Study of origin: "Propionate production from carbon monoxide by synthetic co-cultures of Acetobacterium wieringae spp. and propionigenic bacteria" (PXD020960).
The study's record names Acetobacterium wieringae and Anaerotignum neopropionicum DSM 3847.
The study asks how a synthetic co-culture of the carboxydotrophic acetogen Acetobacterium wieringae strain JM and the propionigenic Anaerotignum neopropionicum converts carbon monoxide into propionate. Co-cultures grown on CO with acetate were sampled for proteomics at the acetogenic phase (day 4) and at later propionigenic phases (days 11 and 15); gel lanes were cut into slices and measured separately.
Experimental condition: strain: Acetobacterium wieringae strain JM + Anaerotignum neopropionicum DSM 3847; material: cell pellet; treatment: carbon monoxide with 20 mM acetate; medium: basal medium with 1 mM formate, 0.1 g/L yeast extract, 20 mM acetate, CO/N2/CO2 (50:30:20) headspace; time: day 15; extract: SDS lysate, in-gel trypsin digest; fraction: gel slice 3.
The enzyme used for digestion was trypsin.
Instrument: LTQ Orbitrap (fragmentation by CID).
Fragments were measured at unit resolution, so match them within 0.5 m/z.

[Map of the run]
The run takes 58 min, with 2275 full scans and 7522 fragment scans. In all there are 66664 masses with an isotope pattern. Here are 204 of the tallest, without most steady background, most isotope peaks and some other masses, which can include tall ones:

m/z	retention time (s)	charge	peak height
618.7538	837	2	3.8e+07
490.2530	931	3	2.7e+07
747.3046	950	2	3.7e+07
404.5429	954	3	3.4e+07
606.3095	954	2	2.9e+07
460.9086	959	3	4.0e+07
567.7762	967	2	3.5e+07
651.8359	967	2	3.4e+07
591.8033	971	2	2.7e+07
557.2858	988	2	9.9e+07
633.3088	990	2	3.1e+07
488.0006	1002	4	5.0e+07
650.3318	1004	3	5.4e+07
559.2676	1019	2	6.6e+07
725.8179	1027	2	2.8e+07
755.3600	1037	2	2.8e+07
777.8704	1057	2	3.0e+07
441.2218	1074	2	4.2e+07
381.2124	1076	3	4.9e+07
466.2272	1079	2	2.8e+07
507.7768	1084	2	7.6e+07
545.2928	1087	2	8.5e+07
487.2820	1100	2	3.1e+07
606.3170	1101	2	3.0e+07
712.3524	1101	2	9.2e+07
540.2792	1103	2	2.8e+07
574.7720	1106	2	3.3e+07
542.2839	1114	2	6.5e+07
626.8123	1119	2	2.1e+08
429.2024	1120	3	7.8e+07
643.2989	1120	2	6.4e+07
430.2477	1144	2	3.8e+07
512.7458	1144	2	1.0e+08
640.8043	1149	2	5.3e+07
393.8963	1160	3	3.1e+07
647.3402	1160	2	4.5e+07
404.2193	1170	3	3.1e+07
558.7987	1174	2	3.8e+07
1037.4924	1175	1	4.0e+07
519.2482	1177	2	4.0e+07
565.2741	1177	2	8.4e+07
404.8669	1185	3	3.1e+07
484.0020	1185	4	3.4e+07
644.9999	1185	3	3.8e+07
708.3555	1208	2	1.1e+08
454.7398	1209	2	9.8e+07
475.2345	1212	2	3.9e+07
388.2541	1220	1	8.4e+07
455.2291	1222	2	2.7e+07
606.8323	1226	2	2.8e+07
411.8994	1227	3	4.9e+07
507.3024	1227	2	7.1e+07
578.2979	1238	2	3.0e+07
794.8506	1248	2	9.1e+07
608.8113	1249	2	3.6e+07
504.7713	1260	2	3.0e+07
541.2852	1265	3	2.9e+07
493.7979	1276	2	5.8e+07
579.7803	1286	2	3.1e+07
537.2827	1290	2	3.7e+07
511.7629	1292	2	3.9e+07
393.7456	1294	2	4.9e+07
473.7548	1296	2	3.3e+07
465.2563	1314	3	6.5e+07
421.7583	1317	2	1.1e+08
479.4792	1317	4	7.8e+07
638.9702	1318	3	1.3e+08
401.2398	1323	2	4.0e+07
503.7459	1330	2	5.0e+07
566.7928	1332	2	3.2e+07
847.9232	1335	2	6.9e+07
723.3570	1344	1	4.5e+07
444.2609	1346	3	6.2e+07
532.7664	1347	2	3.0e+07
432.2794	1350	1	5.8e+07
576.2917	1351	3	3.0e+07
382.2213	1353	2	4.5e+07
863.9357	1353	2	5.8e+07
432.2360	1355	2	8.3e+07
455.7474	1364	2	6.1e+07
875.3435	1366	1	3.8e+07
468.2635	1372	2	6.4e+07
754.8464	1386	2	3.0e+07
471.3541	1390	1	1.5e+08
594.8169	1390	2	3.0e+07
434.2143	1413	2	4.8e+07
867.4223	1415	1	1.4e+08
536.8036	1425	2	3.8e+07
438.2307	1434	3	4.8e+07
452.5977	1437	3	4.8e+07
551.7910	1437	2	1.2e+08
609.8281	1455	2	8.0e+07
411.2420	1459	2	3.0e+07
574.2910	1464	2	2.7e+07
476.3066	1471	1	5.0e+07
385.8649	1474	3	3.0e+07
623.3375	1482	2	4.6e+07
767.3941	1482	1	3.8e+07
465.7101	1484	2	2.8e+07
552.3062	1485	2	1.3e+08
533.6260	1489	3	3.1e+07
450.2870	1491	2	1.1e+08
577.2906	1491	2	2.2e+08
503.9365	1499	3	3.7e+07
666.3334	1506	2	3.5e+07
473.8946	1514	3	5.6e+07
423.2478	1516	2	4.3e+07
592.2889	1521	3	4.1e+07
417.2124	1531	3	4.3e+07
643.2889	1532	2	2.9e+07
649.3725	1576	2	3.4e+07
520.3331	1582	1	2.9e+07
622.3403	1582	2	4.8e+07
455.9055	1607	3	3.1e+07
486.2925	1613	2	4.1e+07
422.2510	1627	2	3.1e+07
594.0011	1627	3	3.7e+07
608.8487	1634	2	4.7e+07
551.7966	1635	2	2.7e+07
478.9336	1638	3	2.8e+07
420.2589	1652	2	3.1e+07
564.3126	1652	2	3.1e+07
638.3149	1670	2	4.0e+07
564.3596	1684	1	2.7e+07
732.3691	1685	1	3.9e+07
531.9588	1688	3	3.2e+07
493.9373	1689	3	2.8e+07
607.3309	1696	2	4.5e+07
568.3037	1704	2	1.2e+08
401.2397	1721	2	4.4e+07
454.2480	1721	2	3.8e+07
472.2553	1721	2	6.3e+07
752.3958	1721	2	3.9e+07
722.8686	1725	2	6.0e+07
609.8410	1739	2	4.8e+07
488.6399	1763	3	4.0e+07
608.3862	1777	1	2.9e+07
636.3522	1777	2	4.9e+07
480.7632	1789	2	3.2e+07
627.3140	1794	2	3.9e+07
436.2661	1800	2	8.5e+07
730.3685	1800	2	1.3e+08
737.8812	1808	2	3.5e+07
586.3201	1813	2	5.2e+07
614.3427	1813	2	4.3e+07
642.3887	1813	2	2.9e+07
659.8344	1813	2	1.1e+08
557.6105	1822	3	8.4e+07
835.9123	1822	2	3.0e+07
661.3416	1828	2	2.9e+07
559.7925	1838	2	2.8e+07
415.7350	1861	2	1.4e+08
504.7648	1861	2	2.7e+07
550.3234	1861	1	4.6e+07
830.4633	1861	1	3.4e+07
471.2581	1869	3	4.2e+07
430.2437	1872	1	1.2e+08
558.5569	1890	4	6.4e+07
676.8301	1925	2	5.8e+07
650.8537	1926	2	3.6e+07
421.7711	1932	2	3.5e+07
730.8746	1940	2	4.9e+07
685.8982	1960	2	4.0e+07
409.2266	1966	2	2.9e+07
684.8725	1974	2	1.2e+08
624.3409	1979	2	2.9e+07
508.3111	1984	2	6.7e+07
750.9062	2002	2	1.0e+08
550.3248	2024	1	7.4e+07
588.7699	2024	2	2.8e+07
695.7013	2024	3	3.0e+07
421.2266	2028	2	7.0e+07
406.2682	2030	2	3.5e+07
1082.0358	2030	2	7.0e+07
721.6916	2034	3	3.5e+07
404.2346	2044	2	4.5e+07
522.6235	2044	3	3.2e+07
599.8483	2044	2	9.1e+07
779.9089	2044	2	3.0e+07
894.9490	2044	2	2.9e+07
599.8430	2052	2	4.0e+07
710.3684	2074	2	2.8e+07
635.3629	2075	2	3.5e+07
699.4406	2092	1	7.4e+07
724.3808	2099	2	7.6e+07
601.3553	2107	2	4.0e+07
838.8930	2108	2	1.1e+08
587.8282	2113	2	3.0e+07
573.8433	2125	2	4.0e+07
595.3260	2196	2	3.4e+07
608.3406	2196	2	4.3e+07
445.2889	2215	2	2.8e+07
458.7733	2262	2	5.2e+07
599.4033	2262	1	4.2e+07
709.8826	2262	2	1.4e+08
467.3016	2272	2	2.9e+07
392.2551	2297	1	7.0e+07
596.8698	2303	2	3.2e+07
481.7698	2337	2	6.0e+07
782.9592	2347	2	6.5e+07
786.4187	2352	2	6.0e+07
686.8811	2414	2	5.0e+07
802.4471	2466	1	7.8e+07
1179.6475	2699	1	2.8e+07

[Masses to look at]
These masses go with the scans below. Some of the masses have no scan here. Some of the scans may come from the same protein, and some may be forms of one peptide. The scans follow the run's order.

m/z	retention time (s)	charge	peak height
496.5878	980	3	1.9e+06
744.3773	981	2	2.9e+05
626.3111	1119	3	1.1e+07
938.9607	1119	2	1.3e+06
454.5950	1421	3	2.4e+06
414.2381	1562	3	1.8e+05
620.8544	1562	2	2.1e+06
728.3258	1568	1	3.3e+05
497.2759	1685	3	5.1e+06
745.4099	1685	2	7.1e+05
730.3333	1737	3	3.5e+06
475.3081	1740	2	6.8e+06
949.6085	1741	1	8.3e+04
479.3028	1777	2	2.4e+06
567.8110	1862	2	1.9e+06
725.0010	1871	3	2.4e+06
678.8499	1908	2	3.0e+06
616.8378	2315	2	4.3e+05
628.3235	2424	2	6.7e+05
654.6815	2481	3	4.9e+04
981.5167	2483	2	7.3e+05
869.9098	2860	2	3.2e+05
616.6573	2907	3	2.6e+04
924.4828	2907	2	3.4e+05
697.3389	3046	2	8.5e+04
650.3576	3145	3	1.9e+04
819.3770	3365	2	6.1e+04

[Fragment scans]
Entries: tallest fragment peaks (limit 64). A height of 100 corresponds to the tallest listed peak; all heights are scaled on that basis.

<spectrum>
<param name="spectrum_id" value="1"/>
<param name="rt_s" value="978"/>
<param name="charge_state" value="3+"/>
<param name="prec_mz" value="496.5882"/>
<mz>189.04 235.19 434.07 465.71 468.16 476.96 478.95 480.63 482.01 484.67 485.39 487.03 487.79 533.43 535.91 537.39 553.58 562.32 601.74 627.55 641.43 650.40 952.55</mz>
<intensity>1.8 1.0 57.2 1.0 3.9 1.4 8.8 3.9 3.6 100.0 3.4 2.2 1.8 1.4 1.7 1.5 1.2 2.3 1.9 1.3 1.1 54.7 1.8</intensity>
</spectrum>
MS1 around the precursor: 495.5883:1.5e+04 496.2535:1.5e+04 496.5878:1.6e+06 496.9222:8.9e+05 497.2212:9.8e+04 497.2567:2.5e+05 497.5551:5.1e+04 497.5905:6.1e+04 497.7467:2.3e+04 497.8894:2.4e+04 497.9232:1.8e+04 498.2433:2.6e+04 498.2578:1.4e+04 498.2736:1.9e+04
Explained peaks:
  952.55 y9
  650.40 y12^2+ +PHI
  562.32 b11^2+
Interpretation: STPHISAEKGDFAK (99%)
Protein: Purine nucleoside phosphorylase DeoD-type (deoD, A0A136WHE8, Anaerotignum neopropionicum)

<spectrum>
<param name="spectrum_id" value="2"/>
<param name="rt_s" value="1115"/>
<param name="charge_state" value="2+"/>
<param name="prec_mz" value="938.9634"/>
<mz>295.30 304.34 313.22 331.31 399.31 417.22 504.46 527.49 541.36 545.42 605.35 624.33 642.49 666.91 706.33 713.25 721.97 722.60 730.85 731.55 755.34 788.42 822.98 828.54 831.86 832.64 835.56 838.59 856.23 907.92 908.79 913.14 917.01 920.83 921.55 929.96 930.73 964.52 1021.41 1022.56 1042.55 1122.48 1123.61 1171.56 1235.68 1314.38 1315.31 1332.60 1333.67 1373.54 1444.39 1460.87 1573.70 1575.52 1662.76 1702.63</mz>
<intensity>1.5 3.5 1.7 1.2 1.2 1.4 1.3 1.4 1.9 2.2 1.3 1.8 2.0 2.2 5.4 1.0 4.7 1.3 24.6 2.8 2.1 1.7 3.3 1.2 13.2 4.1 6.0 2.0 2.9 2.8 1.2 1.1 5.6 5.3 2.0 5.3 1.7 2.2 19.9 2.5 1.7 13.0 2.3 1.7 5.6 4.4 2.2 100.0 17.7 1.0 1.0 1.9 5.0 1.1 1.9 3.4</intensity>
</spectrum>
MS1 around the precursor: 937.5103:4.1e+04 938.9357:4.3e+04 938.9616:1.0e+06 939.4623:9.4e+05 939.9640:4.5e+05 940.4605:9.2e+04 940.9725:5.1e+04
Explained peaks:
  304.34 y2 +ER
  706.33 y6
  835.56 y7 +E
  964.52 y8 +E
  1021.41 y9 +G
  1122.48 y10 +T
  1235.68 y11 +L
  1332.60 y12 +P
  666.91 y12^2+
  730.85 y13^2+ +K
  831.86 y15^2+ +SD
  545.42 b5
  642.49 b6 +P
  755.34 b7 +L
  856.23 b8 +T
  1042.55 b10 +GE
  1171.56 b11 +E
  1573.70 b15
  1702.63 b16 +E
  721.97 y13-H2O^2+
  822.98 y15-H2O^2+
  929.96 precursor-H2O^2+
  1022.56 y9 isotope
  1123.61 y10 isotope
  1333.67 y12 isotope
Interpretation: TISDKPLTGEETTAEER (99%)
Protein: Purine nucleoside phosphorylase DeoD-type (deoD, A0A136WHE8, Anaerotignum neopropionicum)

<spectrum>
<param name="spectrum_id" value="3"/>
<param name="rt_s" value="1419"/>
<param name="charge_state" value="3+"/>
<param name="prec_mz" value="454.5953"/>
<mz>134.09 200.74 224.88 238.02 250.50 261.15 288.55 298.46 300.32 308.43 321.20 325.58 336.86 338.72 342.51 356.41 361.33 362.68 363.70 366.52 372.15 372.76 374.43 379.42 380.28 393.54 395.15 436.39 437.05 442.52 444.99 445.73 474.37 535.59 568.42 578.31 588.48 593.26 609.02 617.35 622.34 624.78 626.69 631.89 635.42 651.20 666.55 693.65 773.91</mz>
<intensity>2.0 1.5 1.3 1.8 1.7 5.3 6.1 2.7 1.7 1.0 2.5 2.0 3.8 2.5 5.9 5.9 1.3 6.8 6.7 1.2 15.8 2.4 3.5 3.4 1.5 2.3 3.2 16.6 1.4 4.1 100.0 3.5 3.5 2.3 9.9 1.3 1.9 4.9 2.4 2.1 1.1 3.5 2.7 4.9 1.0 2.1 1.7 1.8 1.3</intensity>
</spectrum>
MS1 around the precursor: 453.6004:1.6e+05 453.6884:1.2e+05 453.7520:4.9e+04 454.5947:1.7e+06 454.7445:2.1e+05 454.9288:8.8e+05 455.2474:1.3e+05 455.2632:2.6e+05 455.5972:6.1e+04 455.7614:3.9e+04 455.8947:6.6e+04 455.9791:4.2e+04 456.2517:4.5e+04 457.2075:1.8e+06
Explained peaks: none
Interpretation: none found

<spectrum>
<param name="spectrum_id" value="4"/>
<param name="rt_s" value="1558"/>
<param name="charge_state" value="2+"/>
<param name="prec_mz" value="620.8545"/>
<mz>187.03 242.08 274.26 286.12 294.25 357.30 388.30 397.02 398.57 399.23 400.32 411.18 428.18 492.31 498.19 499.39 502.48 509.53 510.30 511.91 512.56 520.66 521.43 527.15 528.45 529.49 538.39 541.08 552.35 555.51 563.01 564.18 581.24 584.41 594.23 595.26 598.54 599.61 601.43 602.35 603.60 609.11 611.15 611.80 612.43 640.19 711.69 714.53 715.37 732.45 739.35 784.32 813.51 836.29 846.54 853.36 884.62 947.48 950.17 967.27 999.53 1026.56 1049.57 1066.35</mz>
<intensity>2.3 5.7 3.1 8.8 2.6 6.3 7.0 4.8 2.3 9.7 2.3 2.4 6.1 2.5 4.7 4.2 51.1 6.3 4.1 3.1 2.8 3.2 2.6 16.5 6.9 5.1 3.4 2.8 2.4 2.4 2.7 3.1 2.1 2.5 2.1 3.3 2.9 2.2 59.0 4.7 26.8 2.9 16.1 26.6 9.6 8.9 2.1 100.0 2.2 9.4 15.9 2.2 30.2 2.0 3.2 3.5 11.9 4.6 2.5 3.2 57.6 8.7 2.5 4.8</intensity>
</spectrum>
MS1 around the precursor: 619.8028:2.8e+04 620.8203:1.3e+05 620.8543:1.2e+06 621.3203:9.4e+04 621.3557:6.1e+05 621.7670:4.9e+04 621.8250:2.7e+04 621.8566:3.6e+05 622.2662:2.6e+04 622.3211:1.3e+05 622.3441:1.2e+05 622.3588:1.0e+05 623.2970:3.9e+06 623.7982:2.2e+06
Explained peaks:
  274.26 y2 +VR
  388.30 y3 +N
  502.48 y4 +N
  601.43 y5 +V
  714.53 y6 +L
  813.51 y7 +V
  884.62 y8 +A
  999.53 y9 +D
  242.08 b2 +LQ
  357.30 b3 +D
  428.18 b4 +A
  527.15 b5 +V
  640.19 b6 +L
  739.35 b7 +V
  853.36 b8 +N
  584.41 y5-NH3
  411.18 b4-NH3
  1049.57 b10-NH3
  611.80 precursor-H2O^2+
  602.35 y5 isotope
  715.37 y6 isotope
Interpretation: LQDAVLVNNVR (99%)
Protein: Purine nucleoside phosphorylase DeoD-type (deoD, A0A136WHE8, Anaerotignum neopropionicum)

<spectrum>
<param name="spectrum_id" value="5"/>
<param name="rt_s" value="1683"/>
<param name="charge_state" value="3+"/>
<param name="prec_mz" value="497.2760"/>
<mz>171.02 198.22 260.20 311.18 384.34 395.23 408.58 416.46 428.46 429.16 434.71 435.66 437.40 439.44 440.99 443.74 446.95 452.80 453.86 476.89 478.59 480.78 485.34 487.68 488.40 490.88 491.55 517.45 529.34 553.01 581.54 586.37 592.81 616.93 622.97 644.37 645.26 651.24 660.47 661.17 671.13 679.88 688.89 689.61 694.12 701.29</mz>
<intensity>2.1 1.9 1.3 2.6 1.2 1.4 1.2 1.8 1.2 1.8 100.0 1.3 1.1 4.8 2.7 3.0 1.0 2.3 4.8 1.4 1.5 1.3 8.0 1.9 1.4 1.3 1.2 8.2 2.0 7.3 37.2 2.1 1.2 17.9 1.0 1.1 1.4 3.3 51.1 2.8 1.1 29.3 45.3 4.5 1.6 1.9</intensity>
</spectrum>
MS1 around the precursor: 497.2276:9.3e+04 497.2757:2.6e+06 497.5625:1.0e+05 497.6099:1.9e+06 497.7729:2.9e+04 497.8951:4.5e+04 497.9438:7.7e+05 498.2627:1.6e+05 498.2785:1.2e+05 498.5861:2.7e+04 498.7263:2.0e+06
Explained peaks:
  529.34 y4
  443.74 y7^2+ +NDK
  517.45 y8^2+ +F
  553.01 y9^2+ +A
  581.54 y10^2+ +G
  616.93 y11^2+ +A
  660.47 y12^2+ +S
  688.89 y13^2+ +G
  171.02 b2 +IG
  679.88 y13-H2O^2+
  311.18 b4-H2O
  586.37 b7-H2O
  434.71 y7-H2O^2+ or y12-H2O^3+
Interpretation: IGSAGAFNDKLQLR (99%)
Protein: Purine nucleoside phosphorylase DeoD-type (deoD, A0A136WHE8, Anaerotignum neopropionicum)

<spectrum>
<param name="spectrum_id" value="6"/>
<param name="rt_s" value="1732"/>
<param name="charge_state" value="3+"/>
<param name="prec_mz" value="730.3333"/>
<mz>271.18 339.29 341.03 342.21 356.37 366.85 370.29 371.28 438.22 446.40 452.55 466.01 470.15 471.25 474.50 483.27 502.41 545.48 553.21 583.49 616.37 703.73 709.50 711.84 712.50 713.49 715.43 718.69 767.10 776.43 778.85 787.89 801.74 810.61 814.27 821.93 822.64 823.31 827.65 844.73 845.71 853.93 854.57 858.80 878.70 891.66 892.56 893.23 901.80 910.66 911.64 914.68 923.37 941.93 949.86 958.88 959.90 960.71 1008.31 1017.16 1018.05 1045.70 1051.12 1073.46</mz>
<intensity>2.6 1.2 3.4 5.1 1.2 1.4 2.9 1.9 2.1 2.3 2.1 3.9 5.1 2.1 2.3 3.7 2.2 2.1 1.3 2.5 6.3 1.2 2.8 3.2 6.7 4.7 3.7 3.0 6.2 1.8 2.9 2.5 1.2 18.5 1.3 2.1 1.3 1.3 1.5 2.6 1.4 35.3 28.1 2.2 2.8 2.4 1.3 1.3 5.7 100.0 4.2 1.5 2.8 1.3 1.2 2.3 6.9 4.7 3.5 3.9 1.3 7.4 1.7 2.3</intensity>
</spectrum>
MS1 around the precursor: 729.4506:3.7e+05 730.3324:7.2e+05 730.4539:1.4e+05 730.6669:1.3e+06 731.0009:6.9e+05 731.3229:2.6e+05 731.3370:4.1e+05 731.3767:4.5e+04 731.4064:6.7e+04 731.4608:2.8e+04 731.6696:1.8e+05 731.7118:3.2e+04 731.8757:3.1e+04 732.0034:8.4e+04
Explained peaks:
  709.50 y11^2+
  810.61 y13^2+ +SD
  853.93 y14^2+ +S
  910.66 y15^2+ +L
  959.90 y16^2+ +V
  1017.16 y17^2+ +N
  1045.70 y18^2+ +G
  271.18 b3 +VGN
  370.29 b4 +V
  483.27 b5 +L
Interpretation: VGNVLSSDTFYDDRPDNM(ox)K (99%)
Protein: Purine nucleoside phosphorylase DeoD-type (deoD, A0A136WHE8, Anaerotignum neopropionicum)

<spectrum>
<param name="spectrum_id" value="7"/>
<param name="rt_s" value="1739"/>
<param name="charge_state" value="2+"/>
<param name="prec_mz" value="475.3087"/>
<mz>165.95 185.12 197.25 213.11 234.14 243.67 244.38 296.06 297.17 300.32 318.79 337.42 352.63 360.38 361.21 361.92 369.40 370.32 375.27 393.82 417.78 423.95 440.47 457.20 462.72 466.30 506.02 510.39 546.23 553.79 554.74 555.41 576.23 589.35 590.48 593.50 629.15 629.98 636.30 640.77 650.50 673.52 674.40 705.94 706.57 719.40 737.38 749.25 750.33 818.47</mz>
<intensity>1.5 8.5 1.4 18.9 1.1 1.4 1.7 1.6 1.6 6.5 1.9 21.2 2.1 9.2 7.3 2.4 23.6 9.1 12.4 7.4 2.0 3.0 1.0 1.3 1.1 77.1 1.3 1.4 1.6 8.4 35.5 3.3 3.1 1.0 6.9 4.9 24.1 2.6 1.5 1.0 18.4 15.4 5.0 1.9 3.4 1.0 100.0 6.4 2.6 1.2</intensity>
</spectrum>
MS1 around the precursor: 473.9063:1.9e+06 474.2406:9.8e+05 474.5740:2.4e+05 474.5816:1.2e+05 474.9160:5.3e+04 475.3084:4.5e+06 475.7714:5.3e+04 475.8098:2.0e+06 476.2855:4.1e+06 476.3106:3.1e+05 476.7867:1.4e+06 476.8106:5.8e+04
Explained peaks:
  650.50 y6
  737.38 y7 +S
  213.11 b2 +VI
  300.32 b3 +S
  706.57 b7
  360.38 y7-H2O^2+
  590.48 b6-NH3
  185.12 a2
  369.40 y7^2+ or a4
  466.30 precursor-H2O^2+
Interpretation: VISPIPVPK (99%)
Protein: Ureidoglycolate lyase (CLNEO_03730, A0A136WIC4, Anaerotignum neopropionicum)

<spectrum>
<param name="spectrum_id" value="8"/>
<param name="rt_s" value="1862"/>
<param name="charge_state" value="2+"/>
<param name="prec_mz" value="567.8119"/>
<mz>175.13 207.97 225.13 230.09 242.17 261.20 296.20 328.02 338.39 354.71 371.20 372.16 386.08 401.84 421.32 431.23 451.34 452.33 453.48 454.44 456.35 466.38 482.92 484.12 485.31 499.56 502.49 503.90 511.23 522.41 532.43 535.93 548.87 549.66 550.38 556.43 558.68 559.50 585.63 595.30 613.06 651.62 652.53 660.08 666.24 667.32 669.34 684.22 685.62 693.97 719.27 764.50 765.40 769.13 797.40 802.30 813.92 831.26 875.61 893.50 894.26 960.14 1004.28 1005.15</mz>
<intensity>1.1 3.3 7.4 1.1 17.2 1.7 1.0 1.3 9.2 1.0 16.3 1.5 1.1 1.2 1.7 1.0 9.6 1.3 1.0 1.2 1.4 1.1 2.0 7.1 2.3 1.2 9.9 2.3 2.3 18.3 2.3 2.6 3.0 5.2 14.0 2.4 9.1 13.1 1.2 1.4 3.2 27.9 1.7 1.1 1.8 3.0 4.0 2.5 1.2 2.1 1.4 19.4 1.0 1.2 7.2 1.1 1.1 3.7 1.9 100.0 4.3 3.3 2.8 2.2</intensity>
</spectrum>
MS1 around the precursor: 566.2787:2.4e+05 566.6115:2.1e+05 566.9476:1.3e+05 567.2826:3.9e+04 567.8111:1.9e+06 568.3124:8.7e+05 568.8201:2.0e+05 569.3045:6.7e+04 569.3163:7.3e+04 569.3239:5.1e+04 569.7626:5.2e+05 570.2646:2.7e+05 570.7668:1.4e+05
Explained peaks:
  338.39 y2 +YR
  451.34 y3 +L
  522.41 y4 +A
  651.62 y5 +E
  764.50 y6 +I
  893.50 y7 +E
  511.23 y8^2+ +Q
  242.17 b2 +LQ
  371.20 b3 +E
  484.12 b4 +I
  684.22 b6 +EA
  797.40 b7 +L
  502.49 y8-H2O^2+
  225.13 b2-NH3
  667.32 b6-NH3
  558.68 precursor-H2O^2+
  372.16 b3 isotope
  452.33 y3 isotope
  485.31 b4 isotope
  652.53 y5 isotope
  765.40 y6 isotope
Interpretation: LQEIEALYR (99%)
Protein: Uncharacterized protein (ACWI_23160, A0A1F2PHA7, Acetobacterium wieringae)

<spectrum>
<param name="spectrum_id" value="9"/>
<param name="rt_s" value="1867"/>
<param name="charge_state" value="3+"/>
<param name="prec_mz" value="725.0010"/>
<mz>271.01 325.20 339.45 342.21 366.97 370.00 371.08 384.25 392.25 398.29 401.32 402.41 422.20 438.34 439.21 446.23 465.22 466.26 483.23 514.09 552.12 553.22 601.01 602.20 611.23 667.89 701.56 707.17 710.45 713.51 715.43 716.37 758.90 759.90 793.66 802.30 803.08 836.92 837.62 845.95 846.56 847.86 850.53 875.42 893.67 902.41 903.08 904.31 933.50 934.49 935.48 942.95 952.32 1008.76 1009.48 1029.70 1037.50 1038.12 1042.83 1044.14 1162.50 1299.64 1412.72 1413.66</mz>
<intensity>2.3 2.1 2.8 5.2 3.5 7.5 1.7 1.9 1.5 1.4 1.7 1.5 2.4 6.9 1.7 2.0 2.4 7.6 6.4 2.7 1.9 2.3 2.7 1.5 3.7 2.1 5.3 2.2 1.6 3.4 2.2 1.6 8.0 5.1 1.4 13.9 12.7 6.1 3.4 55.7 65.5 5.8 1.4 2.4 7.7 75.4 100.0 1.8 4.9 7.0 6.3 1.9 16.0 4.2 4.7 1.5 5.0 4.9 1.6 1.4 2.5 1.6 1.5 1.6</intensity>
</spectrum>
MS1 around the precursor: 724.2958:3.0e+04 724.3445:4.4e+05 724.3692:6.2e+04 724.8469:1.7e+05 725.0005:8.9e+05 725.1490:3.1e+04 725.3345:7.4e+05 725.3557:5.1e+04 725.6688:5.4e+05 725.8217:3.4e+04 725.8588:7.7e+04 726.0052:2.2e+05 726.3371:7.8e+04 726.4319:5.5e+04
Against scan 6, this peptide measures about 16.00 Da lighter. The peaks in common include that scan's b3, b4 and b5. Moved by the same mass, divided by the ion's charge: scan 6's y13^2+ to 802.30, y14^2+ to 845.95, y15^2+ to 902.41, y16^2+ to 952.32, y17^2+ to 1008.76.
Explained peaks:
  875.42 y7
  758.90 y12^2+
  802.30 y13^2+ +S
  845.95 y14^2+ +S
  902.41 y15^2+ +L
  952.32 y16^2+ +V
  1008.76 y17^2+ +N
  1037.50 y18^2+ +G
  271.01 b3 +VGN
  370.00 b4 +V
  483.23 b5 +L
  707.17 b13^2+
  465.22 b5-H2O
  553.22 b6-NH3
  371.08 b4 isotope
Interpretation: VGNVLSSDTFYDDRPDNMK (99%)
Protein: Purine nucleoside phosphorylase DeoD-type (deoD, A0A136WHE8, Anaerotignum neopropionicum)

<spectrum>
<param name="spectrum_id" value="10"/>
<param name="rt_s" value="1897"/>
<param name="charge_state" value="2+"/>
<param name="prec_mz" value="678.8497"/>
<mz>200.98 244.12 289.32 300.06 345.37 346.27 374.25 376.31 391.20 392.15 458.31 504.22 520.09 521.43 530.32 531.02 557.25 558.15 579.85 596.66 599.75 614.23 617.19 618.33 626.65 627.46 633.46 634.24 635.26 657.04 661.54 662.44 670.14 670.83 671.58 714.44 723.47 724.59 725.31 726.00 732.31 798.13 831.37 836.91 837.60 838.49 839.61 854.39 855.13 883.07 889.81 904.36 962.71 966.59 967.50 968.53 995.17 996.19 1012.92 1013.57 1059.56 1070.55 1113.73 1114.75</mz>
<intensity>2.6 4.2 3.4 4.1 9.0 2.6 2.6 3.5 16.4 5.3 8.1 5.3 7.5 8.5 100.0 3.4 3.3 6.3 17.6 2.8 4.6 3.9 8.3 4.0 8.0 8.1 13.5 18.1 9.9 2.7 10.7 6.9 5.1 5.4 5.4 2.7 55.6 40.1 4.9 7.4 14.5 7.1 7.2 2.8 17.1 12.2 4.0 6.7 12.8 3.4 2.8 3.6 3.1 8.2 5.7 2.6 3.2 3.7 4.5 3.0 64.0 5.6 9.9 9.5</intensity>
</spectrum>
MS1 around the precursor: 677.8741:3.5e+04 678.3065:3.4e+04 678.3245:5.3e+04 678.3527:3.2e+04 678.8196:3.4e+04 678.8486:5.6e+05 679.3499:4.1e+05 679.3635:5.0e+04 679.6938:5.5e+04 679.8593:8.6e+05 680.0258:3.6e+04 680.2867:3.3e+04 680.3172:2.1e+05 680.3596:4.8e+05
Explained peaks:
  345.37 y3 +GIR
  458.31 y4 +L
  723.47 y7 +PPA
  837.60 y8 +N
  966.59 y9 +E
  1113.73 y10 +F
  244.12 b2 +NE
  391.20 b3 +F
  634.24 b5 +EN
  374.25 b3-NH3
  617.19 b5-NH3
  714.44 b6-NH3
  392.15 b3 isotope
  618.33 b5-NH3 isotope
  635.26 b5 isotope
  967.50 y9 isotope
Interpretation: NEFENPPALGIR (99%)
Protein: Ureidoglycolate lyase (CLNEO_03730, A0A136WIC4, Anaerotignum neopropionicum)

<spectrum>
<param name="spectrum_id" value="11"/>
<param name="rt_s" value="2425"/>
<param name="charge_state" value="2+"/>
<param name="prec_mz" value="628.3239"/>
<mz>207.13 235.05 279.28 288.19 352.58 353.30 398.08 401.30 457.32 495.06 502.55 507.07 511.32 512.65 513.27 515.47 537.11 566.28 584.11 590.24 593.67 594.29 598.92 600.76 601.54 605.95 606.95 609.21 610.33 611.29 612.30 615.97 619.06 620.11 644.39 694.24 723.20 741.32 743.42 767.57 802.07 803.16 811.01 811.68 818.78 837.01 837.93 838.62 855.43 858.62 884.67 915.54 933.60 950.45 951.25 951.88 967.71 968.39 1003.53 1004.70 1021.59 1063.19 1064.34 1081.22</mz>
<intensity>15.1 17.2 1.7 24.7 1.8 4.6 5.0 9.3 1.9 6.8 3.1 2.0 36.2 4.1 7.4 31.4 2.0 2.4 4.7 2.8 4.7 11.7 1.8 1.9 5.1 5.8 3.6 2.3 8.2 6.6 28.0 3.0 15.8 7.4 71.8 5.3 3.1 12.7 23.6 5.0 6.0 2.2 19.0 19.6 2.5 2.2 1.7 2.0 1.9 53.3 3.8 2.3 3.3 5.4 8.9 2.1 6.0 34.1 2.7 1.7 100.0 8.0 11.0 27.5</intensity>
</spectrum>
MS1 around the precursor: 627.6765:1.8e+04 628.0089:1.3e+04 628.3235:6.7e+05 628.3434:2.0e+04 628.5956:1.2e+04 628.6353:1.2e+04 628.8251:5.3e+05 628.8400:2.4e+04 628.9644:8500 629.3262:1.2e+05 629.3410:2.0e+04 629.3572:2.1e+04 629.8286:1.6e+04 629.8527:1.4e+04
Explained peaks:
  288.19 y2 +IR
  401.30 y3 +I
  515.47 y4 +N
  644.39 y5 +E
  743.42 y6 +V
  858.62 y7 +D
  1021.59 y8 +Y
  511.32 y8^2+
  235.05 b2 +SF
  398.08 b3 +Y
  513.27 b4 +D
  612.30 b5 +V
  741.32 b6 +E
  855.43 b7 +N
  968.39 b8 +I
  1003.53 y8-H2O
  594.29 b5-H2O
  950.45 b8-H2O
  207.13 a2
  1004.70 y8-H2O isotope
Interpretation: SFYDVENIIR (99%)
Protein: Purine nucleoside phosphorylase DeoD-type (deoD, A0A136WHE8, Anaerotignum neopropionicum)

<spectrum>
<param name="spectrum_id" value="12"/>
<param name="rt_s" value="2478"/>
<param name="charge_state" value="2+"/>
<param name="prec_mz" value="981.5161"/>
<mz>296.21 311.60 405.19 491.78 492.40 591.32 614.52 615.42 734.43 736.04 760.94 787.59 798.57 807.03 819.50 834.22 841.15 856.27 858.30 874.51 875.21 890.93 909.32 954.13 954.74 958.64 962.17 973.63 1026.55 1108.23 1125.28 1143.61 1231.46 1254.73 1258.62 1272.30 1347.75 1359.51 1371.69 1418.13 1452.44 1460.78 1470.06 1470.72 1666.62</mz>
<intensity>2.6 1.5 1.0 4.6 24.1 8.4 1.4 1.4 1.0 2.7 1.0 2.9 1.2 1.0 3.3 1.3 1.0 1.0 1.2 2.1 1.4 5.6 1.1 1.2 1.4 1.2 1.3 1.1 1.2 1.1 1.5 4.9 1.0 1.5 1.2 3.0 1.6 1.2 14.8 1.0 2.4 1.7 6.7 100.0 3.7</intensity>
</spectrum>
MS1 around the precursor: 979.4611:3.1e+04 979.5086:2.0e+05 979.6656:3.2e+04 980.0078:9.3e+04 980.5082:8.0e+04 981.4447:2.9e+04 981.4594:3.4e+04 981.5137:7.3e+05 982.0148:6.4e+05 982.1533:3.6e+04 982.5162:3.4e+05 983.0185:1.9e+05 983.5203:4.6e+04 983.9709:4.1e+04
Explained peaks:
  296.21 y2 +NY
  492.40 y4 +PV
  591.32 y5 +V
  819.50 y7 +EV
  1143.61 b11
  1371.69 b13 +EV
  1470.72 b14 +V
  736.04 b14^2+
  890.93 b17^2+ +PVN
Interpretation: VM(ox)VGVLKDDGLEVVPVNY (99%)
Protein: Ureidoglycolate lyase (CLNEO_03730, A0A136WIC4, Anaerotignum neopropionicum)

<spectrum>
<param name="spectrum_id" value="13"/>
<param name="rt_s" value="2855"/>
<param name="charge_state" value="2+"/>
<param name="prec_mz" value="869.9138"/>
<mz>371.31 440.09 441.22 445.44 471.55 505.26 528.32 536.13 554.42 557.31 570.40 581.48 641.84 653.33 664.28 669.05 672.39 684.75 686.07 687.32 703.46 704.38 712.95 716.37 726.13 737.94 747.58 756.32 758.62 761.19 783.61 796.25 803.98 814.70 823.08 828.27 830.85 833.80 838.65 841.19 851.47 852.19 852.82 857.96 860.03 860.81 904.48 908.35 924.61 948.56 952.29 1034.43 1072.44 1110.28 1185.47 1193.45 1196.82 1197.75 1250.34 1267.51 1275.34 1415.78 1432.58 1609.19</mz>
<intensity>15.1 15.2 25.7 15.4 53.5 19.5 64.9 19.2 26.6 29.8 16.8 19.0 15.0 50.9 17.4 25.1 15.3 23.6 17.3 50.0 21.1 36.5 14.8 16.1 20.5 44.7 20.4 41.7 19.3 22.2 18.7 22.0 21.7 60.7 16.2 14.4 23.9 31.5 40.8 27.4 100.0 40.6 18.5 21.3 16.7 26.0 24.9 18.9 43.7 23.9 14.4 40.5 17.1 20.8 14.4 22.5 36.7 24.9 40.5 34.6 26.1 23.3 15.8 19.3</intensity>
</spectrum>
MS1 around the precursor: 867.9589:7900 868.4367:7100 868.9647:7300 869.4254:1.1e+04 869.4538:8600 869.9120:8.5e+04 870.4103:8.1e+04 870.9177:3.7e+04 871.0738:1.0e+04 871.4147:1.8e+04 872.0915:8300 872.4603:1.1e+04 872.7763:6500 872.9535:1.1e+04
Explained peaks: none
Interpretation: unknown

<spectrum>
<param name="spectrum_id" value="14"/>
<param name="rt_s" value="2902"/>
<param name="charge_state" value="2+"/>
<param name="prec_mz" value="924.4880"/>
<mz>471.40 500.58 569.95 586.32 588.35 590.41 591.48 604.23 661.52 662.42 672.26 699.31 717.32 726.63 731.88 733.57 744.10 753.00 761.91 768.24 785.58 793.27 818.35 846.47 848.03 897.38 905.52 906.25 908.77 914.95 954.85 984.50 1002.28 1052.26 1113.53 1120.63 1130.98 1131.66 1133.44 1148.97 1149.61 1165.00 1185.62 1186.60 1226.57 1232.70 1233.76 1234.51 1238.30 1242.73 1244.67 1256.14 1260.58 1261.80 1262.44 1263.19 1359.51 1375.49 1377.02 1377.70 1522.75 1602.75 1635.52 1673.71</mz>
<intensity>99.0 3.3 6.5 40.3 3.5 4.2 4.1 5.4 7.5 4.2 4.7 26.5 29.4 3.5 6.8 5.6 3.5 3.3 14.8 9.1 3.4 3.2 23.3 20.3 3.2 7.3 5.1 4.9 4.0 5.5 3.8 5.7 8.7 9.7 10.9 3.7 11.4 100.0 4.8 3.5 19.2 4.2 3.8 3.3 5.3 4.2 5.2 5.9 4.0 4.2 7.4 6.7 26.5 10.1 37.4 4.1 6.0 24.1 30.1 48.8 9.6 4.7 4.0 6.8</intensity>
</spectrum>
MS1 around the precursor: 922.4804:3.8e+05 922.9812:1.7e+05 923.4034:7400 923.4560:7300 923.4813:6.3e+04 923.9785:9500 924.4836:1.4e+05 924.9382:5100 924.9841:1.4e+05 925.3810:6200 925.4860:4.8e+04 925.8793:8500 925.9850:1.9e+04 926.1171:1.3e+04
Explained peaks:
  471.40 y4
  586.32 y5 +D
  846.47 y7 +FL
  1131.66 y10 +PTS
  1260.58 y11 +E
  1375.49 y12 +D
  1522.75 y13 +F
  761.91 y13^2+
  818.35 y14^2+ +L
  588.35 b5
  717.32 b6 +E
  1002.28 b9 +PTS
  1149.61 b10 +F
  1262.44 b11 +L
  1377.70 b12 +D
  1602.75 b14 +PQ
  1673.71 b15 +A
  1113.53 y10-H2O
  1242.73 y11-H2O
  897.38 b8-H2O
  984.50 b9-H2O
  1244.67 b11-H2O
  699.31 y6 or b6-H2O
Interpretation: VILFDEPTSFLDPQAR (99%)
Protein: Energy-coupling factor ABC transporter ATP-binding protein (LNN31_12905, A0ABY6HDP2, Acetobacterium wieringae)

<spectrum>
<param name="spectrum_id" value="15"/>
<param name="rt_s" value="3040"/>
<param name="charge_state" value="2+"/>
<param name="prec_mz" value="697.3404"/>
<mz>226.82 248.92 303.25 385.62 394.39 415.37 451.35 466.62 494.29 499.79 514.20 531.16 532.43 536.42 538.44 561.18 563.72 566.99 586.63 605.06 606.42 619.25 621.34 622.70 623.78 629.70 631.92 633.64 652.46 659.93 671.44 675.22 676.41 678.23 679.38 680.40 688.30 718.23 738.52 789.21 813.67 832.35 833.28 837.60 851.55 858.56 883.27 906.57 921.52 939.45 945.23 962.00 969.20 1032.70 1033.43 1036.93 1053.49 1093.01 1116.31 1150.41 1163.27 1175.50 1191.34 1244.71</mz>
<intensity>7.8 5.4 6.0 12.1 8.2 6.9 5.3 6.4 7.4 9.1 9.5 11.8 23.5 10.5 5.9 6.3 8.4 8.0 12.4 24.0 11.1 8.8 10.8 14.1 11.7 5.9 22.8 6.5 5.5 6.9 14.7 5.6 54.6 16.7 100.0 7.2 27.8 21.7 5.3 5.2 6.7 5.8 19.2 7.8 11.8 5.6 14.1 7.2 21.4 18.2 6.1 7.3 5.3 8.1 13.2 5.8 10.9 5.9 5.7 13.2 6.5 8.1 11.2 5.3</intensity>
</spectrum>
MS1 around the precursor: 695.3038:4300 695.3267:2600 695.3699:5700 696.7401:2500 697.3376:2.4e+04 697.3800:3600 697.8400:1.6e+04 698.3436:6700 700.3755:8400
Explained peaks:
  561.18 y6
  676.41 y7 +D
  605.06 b5
  718.23 b6 +L
  833.28 b7 +D
  1033.43 b9 +SL
  1191.34 b11 +GT
  688.30 precursor-H2O^2+
Interpretation: MVQDMLDSLGTAL (99%)
Protein: Uncharacterized protein (ACWI_23160, A0A1F2PHA7, Acetobacterium wieringae)

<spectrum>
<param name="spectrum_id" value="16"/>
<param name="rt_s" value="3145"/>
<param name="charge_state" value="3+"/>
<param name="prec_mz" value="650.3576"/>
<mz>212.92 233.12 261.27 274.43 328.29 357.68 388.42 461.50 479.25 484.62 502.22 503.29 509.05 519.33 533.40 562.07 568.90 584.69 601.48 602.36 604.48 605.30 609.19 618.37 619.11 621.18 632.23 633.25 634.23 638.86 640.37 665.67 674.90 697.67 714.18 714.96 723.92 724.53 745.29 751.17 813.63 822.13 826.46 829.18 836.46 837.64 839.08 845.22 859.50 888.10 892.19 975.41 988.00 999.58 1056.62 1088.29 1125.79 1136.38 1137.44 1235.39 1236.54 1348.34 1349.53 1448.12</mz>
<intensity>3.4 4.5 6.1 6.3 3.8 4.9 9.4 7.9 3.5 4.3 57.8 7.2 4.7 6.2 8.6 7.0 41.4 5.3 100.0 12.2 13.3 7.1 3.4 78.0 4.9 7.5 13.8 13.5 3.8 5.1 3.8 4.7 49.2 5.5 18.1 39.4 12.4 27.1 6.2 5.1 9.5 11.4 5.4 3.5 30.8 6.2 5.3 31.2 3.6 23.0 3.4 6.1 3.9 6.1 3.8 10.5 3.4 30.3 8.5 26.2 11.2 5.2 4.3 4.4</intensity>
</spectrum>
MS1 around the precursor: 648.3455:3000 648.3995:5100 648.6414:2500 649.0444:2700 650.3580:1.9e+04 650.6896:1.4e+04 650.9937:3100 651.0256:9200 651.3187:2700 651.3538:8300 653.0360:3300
Against scan 4, the neutral mass is about 708.36 Da heavier. Shared peaks include that scan's y3, y4, y5, y6, y7 and y9. Shifted by that mass: that scan's b4 to 1136.38 (b10 here), b5 to 1235.39 (b11 here).
Explained peaks:
  388.42 y3 +NVR
  502.22 y4 +N
  601.48 y5 +V
  714.18 y6 +L
  357.68 y6^2+
  813.63 y7 +V
  999.58 y9 +DA
  845.22 y15^2+
  562.07 b5
  822.13 b7 +FL
  533.40 b9^2+ +QD
  1136.38 b10 +A
  568.90 b10^2+
  1235.39 b11 +V
  618.37 b11^2+
  674.90 b12^2+ +L
  724.53 b13^2+ +V
  888.10 b16^2+ +NNV
  609.19 b11-H2O^2+
  233.12 a2
  503.29 y4 isotope
  602.36 y5 isotope
  1137.44 b10 isotope
  1236.54 b11 isotope
Interpretation: FIAETFLQDAVLVNNVR (99%)
Protein: Purine nucleoside phosphorylase DeoD-type (deoD, A0A136WHE8, Anaerotignum neopropionicum)

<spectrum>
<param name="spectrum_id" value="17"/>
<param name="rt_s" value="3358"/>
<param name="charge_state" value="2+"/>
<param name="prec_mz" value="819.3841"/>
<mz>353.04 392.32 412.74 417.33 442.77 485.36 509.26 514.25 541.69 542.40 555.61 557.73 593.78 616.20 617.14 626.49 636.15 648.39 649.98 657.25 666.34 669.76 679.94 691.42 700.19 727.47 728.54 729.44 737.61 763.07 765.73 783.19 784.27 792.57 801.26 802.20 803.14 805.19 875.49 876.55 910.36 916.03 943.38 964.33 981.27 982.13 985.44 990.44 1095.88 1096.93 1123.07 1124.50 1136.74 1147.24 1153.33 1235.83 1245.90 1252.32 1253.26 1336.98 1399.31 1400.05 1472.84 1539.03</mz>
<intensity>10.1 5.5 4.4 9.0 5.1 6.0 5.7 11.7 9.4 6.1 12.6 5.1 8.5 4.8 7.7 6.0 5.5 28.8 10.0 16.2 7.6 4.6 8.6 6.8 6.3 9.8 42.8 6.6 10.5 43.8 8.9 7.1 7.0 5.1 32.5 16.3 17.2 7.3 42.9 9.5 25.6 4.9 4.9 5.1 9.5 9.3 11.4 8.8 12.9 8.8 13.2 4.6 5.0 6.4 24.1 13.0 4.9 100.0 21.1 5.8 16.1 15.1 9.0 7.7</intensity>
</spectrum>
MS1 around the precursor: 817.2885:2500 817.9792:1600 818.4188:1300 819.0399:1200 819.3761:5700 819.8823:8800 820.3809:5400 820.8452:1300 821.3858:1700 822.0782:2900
Explained peaks:
  485.36 y4
  648.39 y5 +Y
  763.07 y6 +D
  910.36 y7 +F
  981.27 y8 +A
  542.40 b5
  657.25 b6 +D
  728.54 b7 +A
  875.49 b8 +F
  990.44 b9 +D
  1153.33 b10 +Y
  1252.32 b11 +V
  514.25 a5
  729.44 b7 isotope
  876.55 b8 isotope
  1253.26 b11 isotope
Interpretation: NVSQLDAFDYVFGY (99%)
Protein: Ureidoglycolate lyase (CLNEO_03730, A0A136WIC4, Anaerotignum neopropionicum)

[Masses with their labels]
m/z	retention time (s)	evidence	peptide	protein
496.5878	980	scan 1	STPHISAEKGDFAK	deoD
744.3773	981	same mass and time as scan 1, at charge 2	STPHISAEKGDFAK	deoD
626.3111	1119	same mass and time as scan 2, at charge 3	TISDKPLTGEETTAEER	deoD
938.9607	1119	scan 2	TISDKPLTGEETTAEER	deoD
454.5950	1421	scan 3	no label	-
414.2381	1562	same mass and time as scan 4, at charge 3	LQDAVLVNNVR	deoD
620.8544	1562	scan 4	LQDAVLVNNVR	deoD
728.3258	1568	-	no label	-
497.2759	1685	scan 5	IGSAGAFNDKLQLR	deoD
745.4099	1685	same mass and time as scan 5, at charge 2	IGSAGAFNDKLQLR	deoD
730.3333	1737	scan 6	VGNVLSSDTFYDDRPDNM(ox)K	deoD
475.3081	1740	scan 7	VISPIPVPK	Ureidoglycolate lyase (A0A136WIC4)
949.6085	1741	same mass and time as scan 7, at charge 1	VISPIPVPK	Ureidoglycolate lyase (A0A136WIC4)
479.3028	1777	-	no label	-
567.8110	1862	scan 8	LQEIEALYR	Uncharacterized protein (A0A1F2PHA7)
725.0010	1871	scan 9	VGNVLSSDTFYDDRPDNMK	deoD
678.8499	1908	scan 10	NEFENPPALGIR	Ureidoglycolate lyase (A0A136WIC4)
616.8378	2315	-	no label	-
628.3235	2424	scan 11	SFYDVENIIR	deoD
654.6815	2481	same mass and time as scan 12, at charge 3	VM(ox)VGVLKDDGLEVVPVNY	Ureidoglycolate lyase (A0A136WIC4)
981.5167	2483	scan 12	VM(ox)VGVLKDDGLEVVPVNY	Ureidoglycolate lyase (A0A136WIC4)
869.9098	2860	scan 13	no label	-
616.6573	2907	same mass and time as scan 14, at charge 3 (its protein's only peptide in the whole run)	VILFDEPTSFLDPQAR	Energy-coupling factor ABC transporter ATP-binding protein (A0ABY6HDP2) (rests on one peptide)
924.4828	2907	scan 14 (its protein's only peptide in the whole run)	VILFDEPTSFLDPQAR	Energy-coupling factor ABC transporter ATP-binding protein (A0ABY6HDP2) (rests on one peptide)
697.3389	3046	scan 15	MVQDMLDSLGTAL	Uncharacterized protein (A0A1F2PHA7)
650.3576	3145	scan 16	FIAETFLQDAVLVNNVR	deoD
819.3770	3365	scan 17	NVSQLDAFDYVFGY	Ureidoglycolate lyase (A0A136WIC4)

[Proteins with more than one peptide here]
- Scans 1, 2, 4, 5, 6, 9, 11 and 16: 7 peptides of Purine nucleoside phosphorylase DeoD-type (deoD, A0A136WHE8, Anaerotignum neopropionicum). These scans cover residues 2-15, 28-44, 79-102, 151-169 and 202-218 of its 240 residues.
- Scans 7, 10, 12 and 17: 4 peptides of Ureidoglycolate lyase (CLNEO_03730, A0A136WIC4, Anaerotignum neopropionicum). These scans cover residues 12-29, 69-77, 152-165 and 203-214 of its 292 residues.
- Scans 8 and 15: 2 peptides of Uncharacterized protein (ACWI_23160, A0A1F2PHA7, Acetobacterium wieringae). These scans cover residues 109-121 and 145-153 of its 189 residues.